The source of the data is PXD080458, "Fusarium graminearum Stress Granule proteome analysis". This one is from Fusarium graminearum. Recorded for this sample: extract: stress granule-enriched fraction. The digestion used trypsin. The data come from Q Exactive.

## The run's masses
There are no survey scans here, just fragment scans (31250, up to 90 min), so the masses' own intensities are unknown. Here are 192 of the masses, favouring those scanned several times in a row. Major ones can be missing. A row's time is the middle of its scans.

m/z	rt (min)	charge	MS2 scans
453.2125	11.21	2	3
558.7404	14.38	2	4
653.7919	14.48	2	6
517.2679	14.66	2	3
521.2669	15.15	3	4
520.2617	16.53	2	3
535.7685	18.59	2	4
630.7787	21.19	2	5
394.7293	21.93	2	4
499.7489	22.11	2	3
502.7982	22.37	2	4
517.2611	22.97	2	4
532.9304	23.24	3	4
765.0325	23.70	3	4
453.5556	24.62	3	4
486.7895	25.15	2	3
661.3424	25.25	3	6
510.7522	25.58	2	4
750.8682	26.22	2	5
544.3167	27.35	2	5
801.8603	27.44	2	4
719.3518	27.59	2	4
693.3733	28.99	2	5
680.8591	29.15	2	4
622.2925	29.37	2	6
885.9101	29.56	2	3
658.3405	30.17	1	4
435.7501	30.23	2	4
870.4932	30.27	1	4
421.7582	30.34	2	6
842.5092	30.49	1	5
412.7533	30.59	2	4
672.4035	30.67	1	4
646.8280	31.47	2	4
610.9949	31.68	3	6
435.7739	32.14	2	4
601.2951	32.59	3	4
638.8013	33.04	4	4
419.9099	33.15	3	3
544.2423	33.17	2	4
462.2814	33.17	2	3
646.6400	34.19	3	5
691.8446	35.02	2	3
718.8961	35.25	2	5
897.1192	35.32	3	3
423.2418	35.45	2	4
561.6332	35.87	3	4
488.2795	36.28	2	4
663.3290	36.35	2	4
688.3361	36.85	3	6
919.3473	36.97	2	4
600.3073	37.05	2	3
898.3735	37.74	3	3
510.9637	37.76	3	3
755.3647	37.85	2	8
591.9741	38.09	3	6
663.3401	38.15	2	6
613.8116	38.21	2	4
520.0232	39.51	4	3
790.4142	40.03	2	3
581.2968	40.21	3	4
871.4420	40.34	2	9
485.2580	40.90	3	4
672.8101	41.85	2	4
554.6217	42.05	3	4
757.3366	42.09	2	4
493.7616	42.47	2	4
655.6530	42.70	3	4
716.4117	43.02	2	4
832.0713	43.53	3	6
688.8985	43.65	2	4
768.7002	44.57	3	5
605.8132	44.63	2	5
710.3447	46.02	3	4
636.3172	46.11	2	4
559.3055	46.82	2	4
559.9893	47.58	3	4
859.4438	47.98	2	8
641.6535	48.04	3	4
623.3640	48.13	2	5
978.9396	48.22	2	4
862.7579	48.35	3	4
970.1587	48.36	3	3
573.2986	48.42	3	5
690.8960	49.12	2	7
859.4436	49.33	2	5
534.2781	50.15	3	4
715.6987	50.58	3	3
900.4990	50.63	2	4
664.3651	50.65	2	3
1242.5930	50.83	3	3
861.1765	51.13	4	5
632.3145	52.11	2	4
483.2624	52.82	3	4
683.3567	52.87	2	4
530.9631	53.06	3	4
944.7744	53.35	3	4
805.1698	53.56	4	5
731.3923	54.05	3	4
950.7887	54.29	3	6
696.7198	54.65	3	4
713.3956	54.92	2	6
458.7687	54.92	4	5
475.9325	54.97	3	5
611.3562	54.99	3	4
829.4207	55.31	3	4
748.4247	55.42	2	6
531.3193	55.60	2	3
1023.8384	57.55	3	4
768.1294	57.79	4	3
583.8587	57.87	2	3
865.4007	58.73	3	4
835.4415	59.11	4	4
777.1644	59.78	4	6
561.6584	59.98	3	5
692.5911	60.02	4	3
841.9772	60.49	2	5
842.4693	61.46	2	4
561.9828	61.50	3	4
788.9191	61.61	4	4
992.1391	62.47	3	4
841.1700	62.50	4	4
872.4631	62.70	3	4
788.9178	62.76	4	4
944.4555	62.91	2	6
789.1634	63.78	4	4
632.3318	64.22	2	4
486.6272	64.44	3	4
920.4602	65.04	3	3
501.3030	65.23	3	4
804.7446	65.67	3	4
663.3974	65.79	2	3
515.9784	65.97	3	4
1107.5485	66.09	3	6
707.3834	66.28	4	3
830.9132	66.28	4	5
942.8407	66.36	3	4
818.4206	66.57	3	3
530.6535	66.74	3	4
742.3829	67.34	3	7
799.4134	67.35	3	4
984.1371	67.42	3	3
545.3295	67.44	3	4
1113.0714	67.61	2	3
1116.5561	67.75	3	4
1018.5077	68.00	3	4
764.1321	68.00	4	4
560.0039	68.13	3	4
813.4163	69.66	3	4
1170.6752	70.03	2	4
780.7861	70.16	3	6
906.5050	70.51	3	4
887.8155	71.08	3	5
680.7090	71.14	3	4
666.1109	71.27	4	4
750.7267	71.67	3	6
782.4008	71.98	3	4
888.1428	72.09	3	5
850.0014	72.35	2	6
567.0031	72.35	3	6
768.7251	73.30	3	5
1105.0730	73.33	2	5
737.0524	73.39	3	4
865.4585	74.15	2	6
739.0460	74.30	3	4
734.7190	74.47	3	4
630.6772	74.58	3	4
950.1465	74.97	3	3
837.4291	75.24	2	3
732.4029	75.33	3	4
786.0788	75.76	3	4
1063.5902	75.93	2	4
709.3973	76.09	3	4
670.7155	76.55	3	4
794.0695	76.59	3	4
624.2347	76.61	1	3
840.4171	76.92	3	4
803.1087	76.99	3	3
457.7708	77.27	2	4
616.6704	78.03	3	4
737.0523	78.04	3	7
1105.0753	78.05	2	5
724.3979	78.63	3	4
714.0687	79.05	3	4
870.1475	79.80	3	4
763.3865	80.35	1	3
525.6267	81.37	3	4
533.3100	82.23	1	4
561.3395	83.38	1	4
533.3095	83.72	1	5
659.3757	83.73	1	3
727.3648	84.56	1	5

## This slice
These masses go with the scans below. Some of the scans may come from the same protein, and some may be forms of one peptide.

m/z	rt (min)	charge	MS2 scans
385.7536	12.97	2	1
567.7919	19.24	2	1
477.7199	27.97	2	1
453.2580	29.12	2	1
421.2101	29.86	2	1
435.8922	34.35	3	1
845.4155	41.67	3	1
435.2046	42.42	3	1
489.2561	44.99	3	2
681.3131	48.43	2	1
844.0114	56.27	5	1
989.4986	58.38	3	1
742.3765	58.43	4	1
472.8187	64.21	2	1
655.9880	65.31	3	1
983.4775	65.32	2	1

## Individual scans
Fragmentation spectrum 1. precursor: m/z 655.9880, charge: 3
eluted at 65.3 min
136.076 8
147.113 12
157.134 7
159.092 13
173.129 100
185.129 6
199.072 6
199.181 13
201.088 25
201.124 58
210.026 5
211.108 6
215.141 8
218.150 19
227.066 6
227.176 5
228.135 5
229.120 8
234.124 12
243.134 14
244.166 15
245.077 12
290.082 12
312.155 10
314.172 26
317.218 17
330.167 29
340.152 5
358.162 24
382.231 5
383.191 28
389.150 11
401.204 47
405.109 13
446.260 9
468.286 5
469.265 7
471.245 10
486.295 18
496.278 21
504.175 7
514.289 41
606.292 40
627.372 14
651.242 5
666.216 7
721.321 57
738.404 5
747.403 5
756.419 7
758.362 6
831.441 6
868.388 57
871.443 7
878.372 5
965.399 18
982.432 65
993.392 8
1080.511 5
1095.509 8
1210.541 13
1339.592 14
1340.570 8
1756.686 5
Peptide matches:
- SLEALIEDINFDC[+57.0215]EVAK | very high, 99%
Protein: Riboflavin kinase (FUG_LOCUS324000, A0A2H3G081, Gibberella zeae)
Marked peaks: y1 at 147.113, y2 at 218.150, y3 at 317.218, y4 at 446.260, y5 at 606.292, y6 at 721.321, y7 at 868.388, y8 at 982.432, y9 at 1095.509, y10 at 1210.541, y11 at 1339.592, b2 at 201.124, b3 at 330.167, b4 at 401.204, b5 at 514.289, b6 at 627.372, b7 at 756.419, b8 at 871.443, y8-NH3 at 965.399, b3-H2O at 312.155, b4-H2O at 383.191, b5-H2O at 496.278, b7-H2O at 738.404, a2 at 173.129, a5 at 486.295, internal AL-CO at 157.134, internal AL at 185.129, internal LI-CO at 199.181, internal EA at 201.088, internal LE-CO at 215.141, internal ED-H2O at 227.066, internal LI at 227.176, internal IN at 228.135, internal DI at 229.120, internal LE at 243.134, internal ED at 245.077, internal C[+57.0215]E at 290.082, internal LEA at 314.172, internal IED-H2O at 340.152, internal IED at 358.162, internal C[+57.0215]EV at 389.150, internal DC[+57.0215]E at 405.109, internal LIED at 471.245, internal DC[+57.0215]EV at 504.175

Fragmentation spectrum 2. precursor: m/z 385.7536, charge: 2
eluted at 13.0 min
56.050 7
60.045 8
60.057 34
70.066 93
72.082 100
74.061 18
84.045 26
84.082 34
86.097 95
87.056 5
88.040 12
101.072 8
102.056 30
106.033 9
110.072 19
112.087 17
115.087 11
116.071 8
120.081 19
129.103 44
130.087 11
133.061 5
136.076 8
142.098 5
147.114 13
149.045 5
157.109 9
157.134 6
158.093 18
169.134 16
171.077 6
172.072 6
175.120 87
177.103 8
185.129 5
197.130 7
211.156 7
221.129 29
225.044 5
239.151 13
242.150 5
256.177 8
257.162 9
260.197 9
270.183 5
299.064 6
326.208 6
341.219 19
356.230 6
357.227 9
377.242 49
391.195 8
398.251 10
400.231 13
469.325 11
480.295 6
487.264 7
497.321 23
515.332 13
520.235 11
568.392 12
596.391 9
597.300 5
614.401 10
Peptide matches:
- RVAAVVR | very high, 99%
Protein: 37S ribosomal protein S35, mitochondrial (FUG_LOCUS251630, A0A4E9DMW9, Gibberella zeae)
Marked peaks: y1 at 175.120, y5 at 515.332, y6 at 614.401, b2 at 256.177, b4 at 398.251, b5 at 497.321, b6 at 596.391, y1-H2O at 157.109, y1-NH3 at 158.093, y2-NH3 at 257.162, y3-NH3 at 356.230, b2-NH3 at 239.151, b5-NH3 at 480.295, a5 at 469.325, a6 at 568.392, precursor-NH3 2+ at 377.242, internal VAA at 242.150, internal AVV at 270.183, internal VAAV at 341.219, Imm-V at 72.082, Imm-R-NH3 at 112.087

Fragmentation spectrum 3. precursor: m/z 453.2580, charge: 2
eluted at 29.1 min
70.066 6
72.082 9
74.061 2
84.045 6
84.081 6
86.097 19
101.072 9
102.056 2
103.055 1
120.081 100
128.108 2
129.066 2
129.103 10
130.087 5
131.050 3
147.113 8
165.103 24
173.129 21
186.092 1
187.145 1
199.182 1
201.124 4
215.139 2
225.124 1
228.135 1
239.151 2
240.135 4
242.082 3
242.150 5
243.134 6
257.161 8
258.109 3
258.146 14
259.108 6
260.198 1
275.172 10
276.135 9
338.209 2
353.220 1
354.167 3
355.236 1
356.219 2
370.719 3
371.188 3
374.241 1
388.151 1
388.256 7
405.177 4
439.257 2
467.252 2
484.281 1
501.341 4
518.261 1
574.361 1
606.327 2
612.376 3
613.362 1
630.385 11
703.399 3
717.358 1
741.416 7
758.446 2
Peptide matches:
- FQELIQK | very high, 99%
Protein: 37S ribosomal protein S35, mitochondrial (FUG_LOCUS251630, A0A4E9DMW9, Gibberella zeae)
Marked peaks: y1 at 147.113, y2 at 275.172, y3 at 388.256, y4 at 501.341, y5 at 630.385, y6 at 758.446, b2 at 276.135, b3 at 405.177, b4 at 518.261, y1-H2O at 129.103, y1-NH3 at 130.087, y2-H2O at 257.161, y2-NH3 at 258.146, y5-H2O at 612.376, y5-NH3 at 613.362, y6-NH3 at 741.416, y6-H2O 2+ at 370.719, b2-NH3 at 259.108, b3-NH3 at 388.151, internal EL-CO at 215.139, internal EL-H2O at 225.124, internal IQ at 242.150, internal EL at 243.134, internal QE at 258.109, internal ELI-H2O at 338.209, internal LIQ at 355.236, internal ELI at 356.219, internal QELI at 484.281, Imm-E-H2O at 84.045, Imm-K-NH3 at 84.081, Imm-L/I at 86.097, Imm-Q at 101.072, Imm-E at 102.056, Imm-F at 120.081

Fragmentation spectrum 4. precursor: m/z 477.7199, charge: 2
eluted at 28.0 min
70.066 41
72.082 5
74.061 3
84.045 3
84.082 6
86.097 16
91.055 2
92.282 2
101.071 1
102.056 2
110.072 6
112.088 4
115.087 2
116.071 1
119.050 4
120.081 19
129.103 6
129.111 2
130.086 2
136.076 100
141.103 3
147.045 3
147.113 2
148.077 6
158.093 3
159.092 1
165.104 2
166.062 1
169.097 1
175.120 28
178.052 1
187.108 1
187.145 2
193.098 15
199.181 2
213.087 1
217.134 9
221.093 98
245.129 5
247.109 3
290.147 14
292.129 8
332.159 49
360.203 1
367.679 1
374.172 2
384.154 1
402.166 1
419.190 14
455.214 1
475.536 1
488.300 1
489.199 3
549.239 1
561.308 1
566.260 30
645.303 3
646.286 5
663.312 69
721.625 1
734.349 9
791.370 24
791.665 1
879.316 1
Peptide matches:
- YGAPFEDR | very high, 99%
Protein: 37S ribosomal protein S35, mitochondrial (FUG_LOCUS251630, A0A4E9DMW9, Gibberella zeae)
Marked peaks: y1 at 175.120, y2 at 290.147, y3 at 419.190, y4 at 566.260, y5 at 663.312, y5 2+ at 332.159, y6 at 734.349, y6 2+ at 367.679, y7 at 791.370, b2 at 221.093, b3 at 292.129, y1-NH3 at 158.093, y3-NH3 at 402.166, y5-H2O at 645.303, y5-NH3 at 646.286, a2 at 193.098, internal AP-CO at 141.103, internal AP at 169.097, internal PF-CO at 217.134, internal PF at 245.129, internal PFE at 374.172, internal PFED at 489.199, Imm-P at 70.066, Imm-E-H2O at 84.045, Imm-E at 102.056, Imm-R-NH3 at 112.088, Imm-F at 120.081, Imm-Y at 136.076

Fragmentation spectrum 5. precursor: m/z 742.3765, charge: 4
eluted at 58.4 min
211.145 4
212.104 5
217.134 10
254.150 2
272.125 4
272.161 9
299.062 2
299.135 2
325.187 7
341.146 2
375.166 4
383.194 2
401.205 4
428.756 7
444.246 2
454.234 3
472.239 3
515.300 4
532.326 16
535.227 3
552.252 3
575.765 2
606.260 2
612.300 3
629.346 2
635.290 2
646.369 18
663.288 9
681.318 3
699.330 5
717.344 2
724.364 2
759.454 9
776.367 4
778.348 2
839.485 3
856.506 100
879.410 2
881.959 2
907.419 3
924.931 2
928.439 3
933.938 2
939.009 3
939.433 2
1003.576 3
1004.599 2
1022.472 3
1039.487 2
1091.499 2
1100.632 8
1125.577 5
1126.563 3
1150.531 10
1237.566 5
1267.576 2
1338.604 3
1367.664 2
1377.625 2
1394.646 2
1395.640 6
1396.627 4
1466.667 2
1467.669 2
Peptide matches:
- SLAEAGTSPNYLGPHQDQPFPLNPLFR | very high, 99%
Protein: 37S ribosomal protein S35, mitochondrial (FUG_LOCUS251630, A0A4E9DMW9, Gibberella zeae)
Marked peaks: y4 at 532.326, y5 at 646.369, y6 at 759.454, y7 at 856.506, y7 2+ at 428.756, y8 at 1003.576, y9 at 1100.632, y15 2+ at 881.959, y19 2+ at 1125.577, b3 at 272.161, b4 at 401.205, b5 at 472.239, b8 at 717.344, b10 at 928.439, b11 at 1091.499, b18 2+ at 933.938, y4-NH3 at 515.300, y5-NH3 at 629.346, y7-NH3 at 839.485, b3-H2O at 254.150, b4-H2O at 383.194, b5-H2O at 454.234, b7-H2O at 612.300, b8-H2O at 699.330, b18-H2O 2+ at 924.931, a5 at 444.246, internal PL at 211.145, internal PN at 212.104, internal AEA at 272.125, internal SPN at 299.135, internal PLN at 325.187, internal DQP at 341.146, internal PNY at 375.166

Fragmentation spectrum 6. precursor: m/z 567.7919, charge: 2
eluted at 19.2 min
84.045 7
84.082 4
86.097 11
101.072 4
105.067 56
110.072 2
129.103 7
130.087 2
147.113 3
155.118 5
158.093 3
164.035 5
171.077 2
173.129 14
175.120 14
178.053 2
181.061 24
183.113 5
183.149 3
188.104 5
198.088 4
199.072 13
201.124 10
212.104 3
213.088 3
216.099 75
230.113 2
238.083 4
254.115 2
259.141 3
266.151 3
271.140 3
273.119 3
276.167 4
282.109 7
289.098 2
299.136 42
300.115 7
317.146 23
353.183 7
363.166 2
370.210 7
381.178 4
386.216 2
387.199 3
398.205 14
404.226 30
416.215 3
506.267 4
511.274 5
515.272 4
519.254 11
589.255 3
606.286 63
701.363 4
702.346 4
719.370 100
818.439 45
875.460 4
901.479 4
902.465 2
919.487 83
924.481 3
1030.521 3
Peptide matches:
- SQTVLSDQTR | very high, 99%
Protein: 37S ribosomal protein S35, mitochondrial (FUG_LOCUS251630, A0A4E9DMW9, Gibberella zeae)
Marked peaks: y1 at 175.120, y2 at 276.167, y3 at 404.226, y4 at 519.254, y5 at 606.286, y6 at 719.370, y7 at 818.439, y8 at 919.487, b2 at 216.099, b3 at 317.146, b4 at 416.215, y1-NH3 at 158.093, y2-NH3 at 259.141, y3-H2O at 386.216, y3-NH3 at 387.199, y5-NH3 at 589.255, y6-H2O at 701.363, y6-NH3 at 702.346, y8-H2O at 901.479, y8-NH3 at 902.465, y9-NH3 at 1030.521, y9-H2O 2+ at 515.272, b2-H2O at 198.088, b2-NH3 at 199.072, b3-H2O at 299.136, b4-H2O at 398.205, a2 at 188.104, internal TV-CO at 173.129, internal TV-H2O at 183.113, internal TV at 201.124, internal QT-H2O at 212.104, internal QT at 230.113, Imm-Q-NH3 at 84.045, Imm-L/I at 86.097, Imm-Q at 101.072

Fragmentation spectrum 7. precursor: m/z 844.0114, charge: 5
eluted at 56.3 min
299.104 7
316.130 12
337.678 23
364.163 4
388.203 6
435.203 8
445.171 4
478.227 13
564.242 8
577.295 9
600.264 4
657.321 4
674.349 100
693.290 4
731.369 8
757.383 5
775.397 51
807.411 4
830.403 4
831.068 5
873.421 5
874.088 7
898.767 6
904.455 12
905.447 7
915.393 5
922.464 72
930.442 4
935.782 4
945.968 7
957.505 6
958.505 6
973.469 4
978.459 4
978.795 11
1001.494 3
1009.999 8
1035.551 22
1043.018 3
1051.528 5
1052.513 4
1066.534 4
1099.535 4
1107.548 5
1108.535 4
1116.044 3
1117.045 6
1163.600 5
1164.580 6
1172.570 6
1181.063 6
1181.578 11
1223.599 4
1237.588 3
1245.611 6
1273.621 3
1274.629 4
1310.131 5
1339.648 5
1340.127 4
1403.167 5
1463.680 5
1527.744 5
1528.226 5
Peptide matches:
- TFWEEGAENVPHEPINEIHVHNLTMQQLFTPVSESR | high, 90%
Protein: 37S ribosomal protein S35, mitochondrial (FUG_LOCUS251630, A0A4E9DMW9, Gibberella zeae)
Marked peaks: y4 at 478.227, y5 at 577.295, y6 at 674.349, y6 2+ at 337.678, y7 at 775.397, y7 2+ at 388.203, y8 at 922.464, y9 at 1035.551, y10 at 1163.600, b3 at 435.203, b4 at 564.242, b5 at 693.290, b30 3+ at 1181.578, y6-NH3 at 657.321, y7-H2O at 757.383, y8-H2O at 904.455, y8-NH3 at 905.447, y11-NH3 at 1274.629, internal WE at 316.130, internal PHE at 364.163, internal WEE at 445.171

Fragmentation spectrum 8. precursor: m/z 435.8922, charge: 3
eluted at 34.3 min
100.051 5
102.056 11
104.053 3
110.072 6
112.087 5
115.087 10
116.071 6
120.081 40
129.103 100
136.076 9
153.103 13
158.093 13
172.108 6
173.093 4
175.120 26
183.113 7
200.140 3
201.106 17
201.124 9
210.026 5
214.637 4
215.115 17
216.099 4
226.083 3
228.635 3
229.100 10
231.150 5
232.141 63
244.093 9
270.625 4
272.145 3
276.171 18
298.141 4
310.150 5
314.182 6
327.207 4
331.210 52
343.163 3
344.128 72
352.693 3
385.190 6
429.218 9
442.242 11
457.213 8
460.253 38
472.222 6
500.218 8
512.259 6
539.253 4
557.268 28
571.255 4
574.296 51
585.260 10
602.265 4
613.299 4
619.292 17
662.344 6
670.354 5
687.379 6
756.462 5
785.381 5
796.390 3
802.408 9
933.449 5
Peptide matches:
- FKPMDINEVGR | very high, 98%
Protein: 37S ribosomal protein S35, mitochondrial (FUG_LOCUS251630, A0A4E9DMW9, Gibberella zeae)
Marked peaks: y1 at 175.120, y2 at 232.141, y3 at 331.210, y4 at 460.253, y5 at 574.296, y6 at 687.379, y7 at 802.408, y8 at 933.449, b2 at 276.171, b5 at 619.292, b5 2+ at 310.150, y1-NH3 at 158.093, y2-NH3 at 215.115, y3-NH3 at 314.182, y4-H2O at 442.242, y5-NH3 at 557.268, y6-NH3 at 670.354, y7-NH3 at 785.381, b5-NH3 at 602.265, internal PM-CO at 201.106, internal NE-CO at 216.099, internal NE-H2O at 226.083, internal PM at 229.100, internal NE at 244.093, internal DIN at 343.163, internal PMD at 344.128, internal PMDI at 457.213, internal KPMD at 472.222, internal PMDIN at 571.255, Imm-E at 102.056, Imm-M at 104.053, Imm-R-NH3 at 112.087, Imm-F at 120.081

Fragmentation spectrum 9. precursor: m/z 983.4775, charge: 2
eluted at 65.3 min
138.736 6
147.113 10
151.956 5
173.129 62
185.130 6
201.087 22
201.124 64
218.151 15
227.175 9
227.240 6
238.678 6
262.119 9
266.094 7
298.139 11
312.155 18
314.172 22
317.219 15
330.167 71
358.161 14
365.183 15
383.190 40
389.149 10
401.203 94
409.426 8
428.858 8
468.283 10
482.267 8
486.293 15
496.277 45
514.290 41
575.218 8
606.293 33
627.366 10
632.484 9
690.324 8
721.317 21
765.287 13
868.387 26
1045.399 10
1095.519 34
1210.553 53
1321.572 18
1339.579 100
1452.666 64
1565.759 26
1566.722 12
Same neutral mass as scan 1, in a different charge state and at about the same time. The peaks in common include that scan's y2, y3, y5, y6, y7, y9, y10 and y11.
Peptide matches:
- SLEALIEDINFDC[+57.0215]EVAK | very high, 99%
Protein: Riboflavin kinase (FUG_LOCUS324000, A0A2H3G081, Gibberella zeae)
Marked peaks: y1 at 147.113, y2 at 218.151, y3 at 317.219, y5 at 606.293, y6 at 721.317, y7 at 868.387, y9 at 1095.519, y10 at 1210.553, y11 at 1339.579, y12 at 1452.666, y13 at 1565.759, b2 at 201.124, b3 at 330.167, b4 at 401.203, b5 at 514.290, b6 at 627.366, y11-H2O at 1321.572, b3-H2O at 312.155, b4-H2O at 383.190, b5-H2O at 496.277, a2 at 173.129, a5 at 486.293, internal AL at 185.130, internal EA at 201.087, internal LI at 227.175, internal NF at 262.119, internal LEA at 314.172, internal IED at 358.161, internal C[+57.0215]EV at 389.149

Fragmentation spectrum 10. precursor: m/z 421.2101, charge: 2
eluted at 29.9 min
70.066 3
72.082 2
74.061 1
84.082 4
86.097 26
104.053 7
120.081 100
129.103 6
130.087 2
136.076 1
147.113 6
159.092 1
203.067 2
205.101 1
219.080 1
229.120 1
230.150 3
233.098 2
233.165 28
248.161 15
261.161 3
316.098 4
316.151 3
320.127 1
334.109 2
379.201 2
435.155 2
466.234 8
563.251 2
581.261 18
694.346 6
Peptide matches:
- FLDSMTK | very high, 99%
Protein: 37S ribosomal protein S35, mitochondrial (FUG_LOCUS251630, A0A4E9DMW9, Gibberella zeae)
Marked peaks: y1 at 147.113, y2 at 248.161, y3 at 379.201, y4 at 466.234, y5 at 581.261, y6 at 694.346, b2 at 261.161, y1-H2O at 129.103, y1-NH3 at 130.087, y2-H2O at 230.150, y5-H2O at 563.251, a2 at 233.165, internal DS at 203.067, internal MT-CO at 205.101, internal SM at 219.080, internal LD at 229.120, internal MT at 233.098, internal DSM-H2O at 316.098, internal LDS at 316.151, internal SMT at 320.127, internal DSM at 334.109, internal DSMT at 435.155, Imm-T at 74.061, Imm-K-NH3 at 84.082, Imm-L/I at 86.097, Imm-M at 104.053, Imm-F at 120.081

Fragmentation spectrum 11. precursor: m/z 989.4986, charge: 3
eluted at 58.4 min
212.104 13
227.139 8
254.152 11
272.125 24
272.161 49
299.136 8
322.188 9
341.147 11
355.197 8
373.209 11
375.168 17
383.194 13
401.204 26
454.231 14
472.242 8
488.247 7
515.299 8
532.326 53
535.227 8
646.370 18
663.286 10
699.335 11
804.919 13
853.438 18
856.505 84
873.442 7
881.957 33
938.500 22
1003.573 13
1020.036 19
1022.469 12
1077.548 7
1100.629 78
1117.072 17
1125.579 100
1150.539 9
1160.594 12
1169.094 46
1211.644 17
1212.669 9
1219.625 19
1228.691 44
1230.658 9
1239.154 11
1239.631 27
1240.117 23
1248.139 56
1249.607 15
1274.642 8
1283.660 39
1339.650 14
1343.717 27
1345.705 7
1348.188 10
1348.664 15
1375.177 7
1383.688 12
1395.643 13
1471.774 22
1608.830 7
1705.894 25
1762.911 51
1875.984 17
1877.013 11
The same neutral mass as scan 5, in a different charge state and at about the same time. Shared peaks include that scan's b5, y4, y5, y7, y8, y9, y15 2+ and y19 2+.
Peptide matches:
- SLAEAGTSPNYLGPHQDQPFPLNPLFR | very high, 99%
Protein: 37S ribosomal protein S35, mitochondrial (FUG_LOCUS251630, A0A4E9DMW9, Gibberella zeae)
Marked peaks: y2 at 322.188, y4 at 532.326, y5 at 646.370, y7 at 856.505, y8 at 1003.573, y9 at 1100.629, y10 at 1228.691, y11 at 1343.717, y12 at 1471.774, y13 at 1608.830, y13 2+ at 804.919, y14 at 1705.894, y14 2+ at 853.438, y15 at 1762.911, y15 2+ at 881.957, y16 at 1875.984, y16 2+ at 938.500, y17 2+ at 1020.036, y19 2+ at 1125.579, y20 2+ at 1169.094, y21 2+ at 1219.625, y22 2+ at 1248.139, y23 2+ at 1283.660, y25 2+ at 1383.688, b3 at 272.161, b4 at 401.204, b5 at 472.242, y4-NH3 at 515.299, y15-NH3 2+ at 873.442, y19-NH3 2+ at 1117.072, y20-NH3 2+ at 1160.594, y22-NH3 2+ at 1239.631, y23-H2O 2+ at 1274.642, y24-NH3 2+ at 1339.650, y25-NH3 2+ at 1375.177, b3-H2O at 254.152, b4-H2O at 383.194, b5-H2O at 454.231, b8-H2O at 699.335, a4 at 373.209, internal PN at 212.104, internal AEA at 272.125, internal SPN at 299.136, internal DQP at 341.147, internal PNY at 375.168

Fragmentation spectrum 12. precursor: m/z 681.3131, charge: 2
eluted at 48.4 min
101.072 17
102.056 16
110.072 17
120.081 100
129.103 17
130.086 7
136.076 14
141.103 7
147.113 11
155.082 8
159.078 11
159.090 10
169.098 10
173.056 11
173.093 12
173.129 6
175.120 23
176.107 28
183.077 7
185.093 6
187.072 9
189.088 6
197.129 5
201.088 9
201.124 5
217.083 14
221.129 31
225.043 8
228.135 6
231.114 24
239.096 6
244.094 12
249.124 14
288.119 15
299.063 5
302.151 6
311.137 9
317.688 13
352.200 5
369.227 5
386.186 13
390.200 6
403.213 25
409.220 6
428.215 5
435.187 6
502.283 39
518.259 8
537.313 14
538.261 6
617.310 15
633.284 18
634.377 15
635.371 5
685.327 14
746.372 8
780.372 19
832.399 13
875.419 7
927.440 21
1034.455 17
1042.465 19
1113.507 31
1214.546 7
Peptide matches:
- FTADFYDVPMR | very high, 99%
Protein: Riboflavin kinase (FUG_LOCUS324000, A0A2H3G081, Gibberella zeae)
Marked peaks: y1 at 175.120, y3 at 403.213, y4 at 502.283, y5 at 617.310, y6 at 780.372, y7 at 927.440, y8 at 1042.465, y9 at 1113.507, y10 at 1214.546, b2 at 249.124, b4 at 435.187, y3-NH3 at 386.186, b2-H2O at 231.114, b3-H2O at 302.151, a2 at 221.129, internal TA-H2O at 155.082, internal AD-CO at 159.078, internal TA at 173.093, internal AD at 187.072, internal VP at 197.129, internal TAD at 288.119, internal FY at 311.137, Imm-F at 120.081, Imm-Y at 136.076

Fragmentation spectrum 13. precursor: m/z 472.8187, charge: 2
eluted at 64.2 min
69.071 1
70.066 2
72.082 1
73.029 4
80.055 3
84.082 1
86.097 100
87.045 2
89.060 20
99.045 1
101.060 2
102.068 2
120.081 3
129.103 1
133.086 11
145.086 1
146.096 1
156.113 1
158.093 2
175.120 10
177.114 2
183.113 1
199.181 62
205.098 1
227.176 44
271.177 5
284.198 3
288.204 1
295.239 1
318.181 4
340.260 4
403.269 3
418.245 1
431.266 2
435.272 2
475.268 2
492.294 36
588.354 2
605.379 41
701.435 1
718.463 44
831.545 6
Peptide matches:
- LLILGFIR | very high, 99%
Protein: Riboflavin kinase (FUG_LOCUS324000, A0A2H3G081, Gibberella zeae)
Marked peaks: y1 at 175.120, y2 at 288.204, y3 at 435.272, y4 at 492.294, y5 at 605.379, y6 at 718.463, y7 at 831.545, b2 at 227.176, b3 at 340.260, y1-NH3 at 158.093, y2-NH3 at 271.177, y3-NH3 at 418.245, y4-NH3 at 475.268, y5-NH3 at 588.354, y6-NH3 at 701.435, a2 at 199.181, internal GF at 205.098, internal ILG at 284.198, internal LGF at 318.181, internal ILGF at 431.266, Imm-L/I at 86.097, Imm-F at 120.081

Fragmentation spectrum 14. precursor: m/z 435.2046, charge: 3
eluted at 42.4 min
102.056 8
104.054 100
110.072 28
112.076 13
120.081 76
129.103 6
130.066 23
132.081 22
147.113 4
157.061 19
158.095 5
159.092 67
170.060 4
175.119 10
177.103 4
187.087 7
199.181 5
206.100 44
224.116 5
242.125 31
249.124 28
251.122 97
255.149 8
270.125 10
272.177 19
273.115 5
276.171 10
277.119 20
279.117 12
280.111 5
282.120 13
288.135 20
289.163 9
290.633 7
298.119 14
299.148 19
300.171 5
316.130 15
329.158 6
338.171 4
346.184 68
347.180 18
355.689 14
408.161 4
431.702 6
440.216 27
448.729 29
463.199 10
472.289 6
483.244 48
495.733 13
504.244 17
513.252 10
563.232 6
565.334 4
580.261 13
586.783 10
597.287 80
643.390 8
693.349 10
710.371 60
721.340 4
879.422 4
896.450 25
Peptide matches:
- MFEWLNHGGGR | very high, 99%
Protein: 37S ribosomal protein S35, mitochondrial (FUG_LOCUS251630, A0A4E9DMW9, Gibberella zeae)
Marked peaks: y1 at 175.119, y3 at 289.163, y4 at 346.184, y5 at 483.244, y5 2+ at 242.125, y6 at 597.287, y6 2+ at 299.148, y7 at 710.371, y7 2+ at 355.689, y8 at 896.450, y8 2+ at 448.729, y9 2+ at 513.252, y10 2+ at 586.783, b2 at 279.117, b3 at 408.161, y1-NH3 at 158.095, y4-NH3 at 329.158, y6-NH3 at 580.261, y6-NH3 2+ at 290.633, y7-NH3 at 693.349, y7-NH3 2+ at 347.180, y8-NH3 at 879.422, y8-NH3 2+ at 440.216, y9-H2O 2+ at 504.244, a2 at 251.122, internal FE-CO at 249.124, internal WL-CO at 272.177, internal FE at 277.119, internal EW-CO at 288.135, internal EW-H2O at 298.119, internal WL at 300.171, internal EW at 316.130, internal FEW at 463.199, Imm-E at 102.056, Imm-M at 104.054, Imm-H at 110.072, Imm-F at 120.081, Imm-W at 159.092

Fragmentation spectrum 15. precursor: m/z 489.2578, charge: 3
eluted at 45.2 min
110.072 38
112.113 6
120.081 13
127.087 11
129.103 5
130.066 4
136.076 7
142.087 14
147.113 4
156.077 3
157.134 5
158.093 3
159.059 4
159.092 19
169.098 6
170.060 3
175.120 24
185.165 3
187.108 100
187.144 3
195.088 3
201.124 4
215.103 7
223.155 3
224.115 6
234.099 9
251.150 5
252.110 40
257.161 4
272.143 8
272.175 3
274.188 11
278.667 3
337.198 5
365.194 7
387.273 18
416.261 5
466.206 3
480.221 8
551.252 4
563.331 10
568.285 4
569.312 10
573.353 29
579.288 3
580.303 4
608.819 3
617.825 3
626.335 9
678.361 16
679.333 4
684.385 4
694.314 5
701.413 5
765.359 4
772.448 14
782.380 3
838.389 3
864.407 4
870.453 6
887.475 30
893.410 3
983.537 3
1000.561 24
Peptide matches:
- DVGGHLDAQWLVR | very high, 99%
Protein: Riboflavin kinase (FUG_LOCUS324000, A0A2H3G081, Gibberella zeae)
Marked peaks: y1 at 175.120, y2 at 274.188, y3 at 387.273, y4 at 573.353, y5 at 701.413, y6 at 772.448, y7 at 887.475, y8 at 1000.561, y9 2+ at 569.312, y11 2+ at 626.335, b2 at 215.103, b5 at 466.206, b6 at 579.288, b7 at 694.314, b8 at 765.359, b9 at 893.410, y1-NH3 at 158.093, y2-NH3 at 257.161, y4-NH3 2+ at 278.667, y5-NH3 at 684.385, y7-NH3 at 870.453, y8-NH3 at 983.537, y11-NH3 2+ at 617.825, a2 at 187.108, internal GH at 195.088, internal HL-CO at 223.155, internal HL at 251.150, internal GGH at 252.110, internal GGHL at 365.194, Imm-H at 110.072, Imm-W at 159.092

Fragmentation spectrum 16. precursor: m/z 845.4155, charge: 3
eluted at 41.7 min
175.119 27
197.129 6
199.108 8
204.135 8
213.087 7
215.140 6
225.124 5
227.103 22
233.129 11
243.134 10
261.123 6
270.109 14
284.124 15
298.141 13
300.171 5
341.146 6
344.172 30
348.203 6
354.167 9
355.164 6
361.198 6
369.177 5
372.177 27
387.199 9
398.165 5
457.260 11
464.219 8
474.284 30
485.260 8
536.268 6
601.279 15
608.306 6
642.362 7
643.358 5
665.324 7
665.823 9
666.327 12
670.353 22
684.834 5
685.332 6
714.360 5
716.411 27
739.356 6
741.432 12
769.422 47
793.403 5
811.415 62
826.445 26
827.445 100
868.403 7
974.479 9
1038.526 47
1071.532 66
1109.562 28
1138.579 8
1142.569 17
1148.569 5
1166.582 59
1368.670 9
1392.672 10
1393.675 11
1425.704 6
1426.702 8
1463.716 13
Peptide matches:
- [+42.0106]-TSRPSVVGPDAGPEAPYPLHMEGK | very high, 99%
Protein: Riboflavin kinase (FUG_LOCUS324000, A0A2H3G081, Gibberella zeae)
Marked peaks: y2 at 204.135, y4 at 464.219, y5 at 601.279, y6 at 714.360, y7 at 811.415, y8 at 974.479, y9 at 1071.532, y9 2+ at 536.268, y10 at 1142.569, y12 at 1368.670, y12 2+ at 684.834, b3 at 387.199, b6 at 670.353, b7 at 769.422, b8 at 826.445, b10 at 1038.526, b11 at 1109.562, b12 at 1166.582, b14 at 1392.672, b15 at 1463.716, y7-H2O at 793.403, b2-H2O at 213.087, b12-H2O at 1148.569, a6 at 642.362, a7 at 741.432, internal PE-CO at 199.108, internal PE at 227.103, internal PY-CO at 233.129, internal PY at 261.123, internal GPD at 270.109, internal PDA at 284.124, internal PEA at 298.141, internal GPDA at 341.146, internal PLH at 348.203, internal AGPE at 355.164, internal VGPD at 369.177, internal PYPLHM at 739.356, y12 2+ iso1 at 685.332, b14 iso1 at 1393.675

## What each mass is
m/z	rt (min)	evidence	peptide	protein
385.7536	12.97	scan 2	RVAAVVR	37S ribosomal protein S35, mitochondrial (A0A4E9DMW9)
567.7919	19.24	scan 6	SQTVLSDQTR	37S ribosomal protein S35, mitochondrial (A0A4E9DMW9)
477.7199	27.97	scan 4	YGAPFEDR	37S ribosomal protein S35, mitochondrial (A0A4E9DMW9)
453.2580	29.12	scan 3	FQELIQK	37S ribosomal protein S35, mitochondrial (A0A4E9DMW9)
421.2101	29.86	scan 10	FLDSMTK	37S ribosomal protein S35, mitochondrial (A0A4E9DMW9)
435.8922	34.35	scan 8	FKPMDINEVGR	37S ribosomal protein S35, mitochondrial (A0A4E9DMW9)
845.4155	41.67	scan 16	[+42.0106]-TSRPSVVGPDAGPEAPYPLHMEGK	Riboflavin kinase (A0A2H3G081)
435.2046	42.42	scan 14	MFEWLNHGGGR	37S ribosomal protein S35, mitochondrial (A0A4E9DMW9)
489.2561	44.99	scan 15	DVGGHLDAQWLVR	Riboflavin kinase (A0A2H3G081)
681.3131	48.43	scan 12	FTADFYDVPMR	Riboflavin kinase (A0A2H3G081)
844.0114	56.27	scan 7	TFWEEGAENVPHEPINEIHVHNLTMQQLFTPVSESR	37S ribosomal protein S35, mitochondrial (A0A4E9DMW9)
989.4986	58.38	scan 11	SLAEAGTSPNYLGPHQDQPFPLNPLFR	37S ribosomal protein S35, mitochondrial (A0A4E9DMW9)
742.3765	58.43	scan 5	SLAEAGTSPNYLGPHQDQPFPLNPLFR	37S ribosomal protein S35, mitochondrial (A0A4E9DMW9)
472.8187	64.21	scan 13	LLILGFIR	Riboflavin kinase (A0A2H3G081)
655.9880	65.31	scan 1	SLEALIEDINFDC[+57.0215]EVAK	Riboflavin kinase (A0A2H3G081)
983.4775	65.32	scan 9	SLEALIEDINFDC[+57.0215]EVAK	Riboflavin kinase (A0A2H3G081)

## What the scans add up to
- Scans 1, 9, 12, 13, 15 and 16: 5 peptides of Riboflavin kinase (FUG_LOCUS324000, A0A2H3G081, Gibberella zeae). These scans cover residues 2-25, 136-154, 161-177 and 197-209 of its 211 residues.
- Scans 2, 3, 4, 5, 6, 7, 8, 10, 11 and 14: 9 peptides of 37S ribosomal protein S35, mitochondrial (FUG_LOCUS251630, A0A4E9DMW9, Gibberella zeae). These scans cover residues 50-97, 124-130, 160-195, 242-248, 263-269, 280-290 and 302-309 of its 321 residues.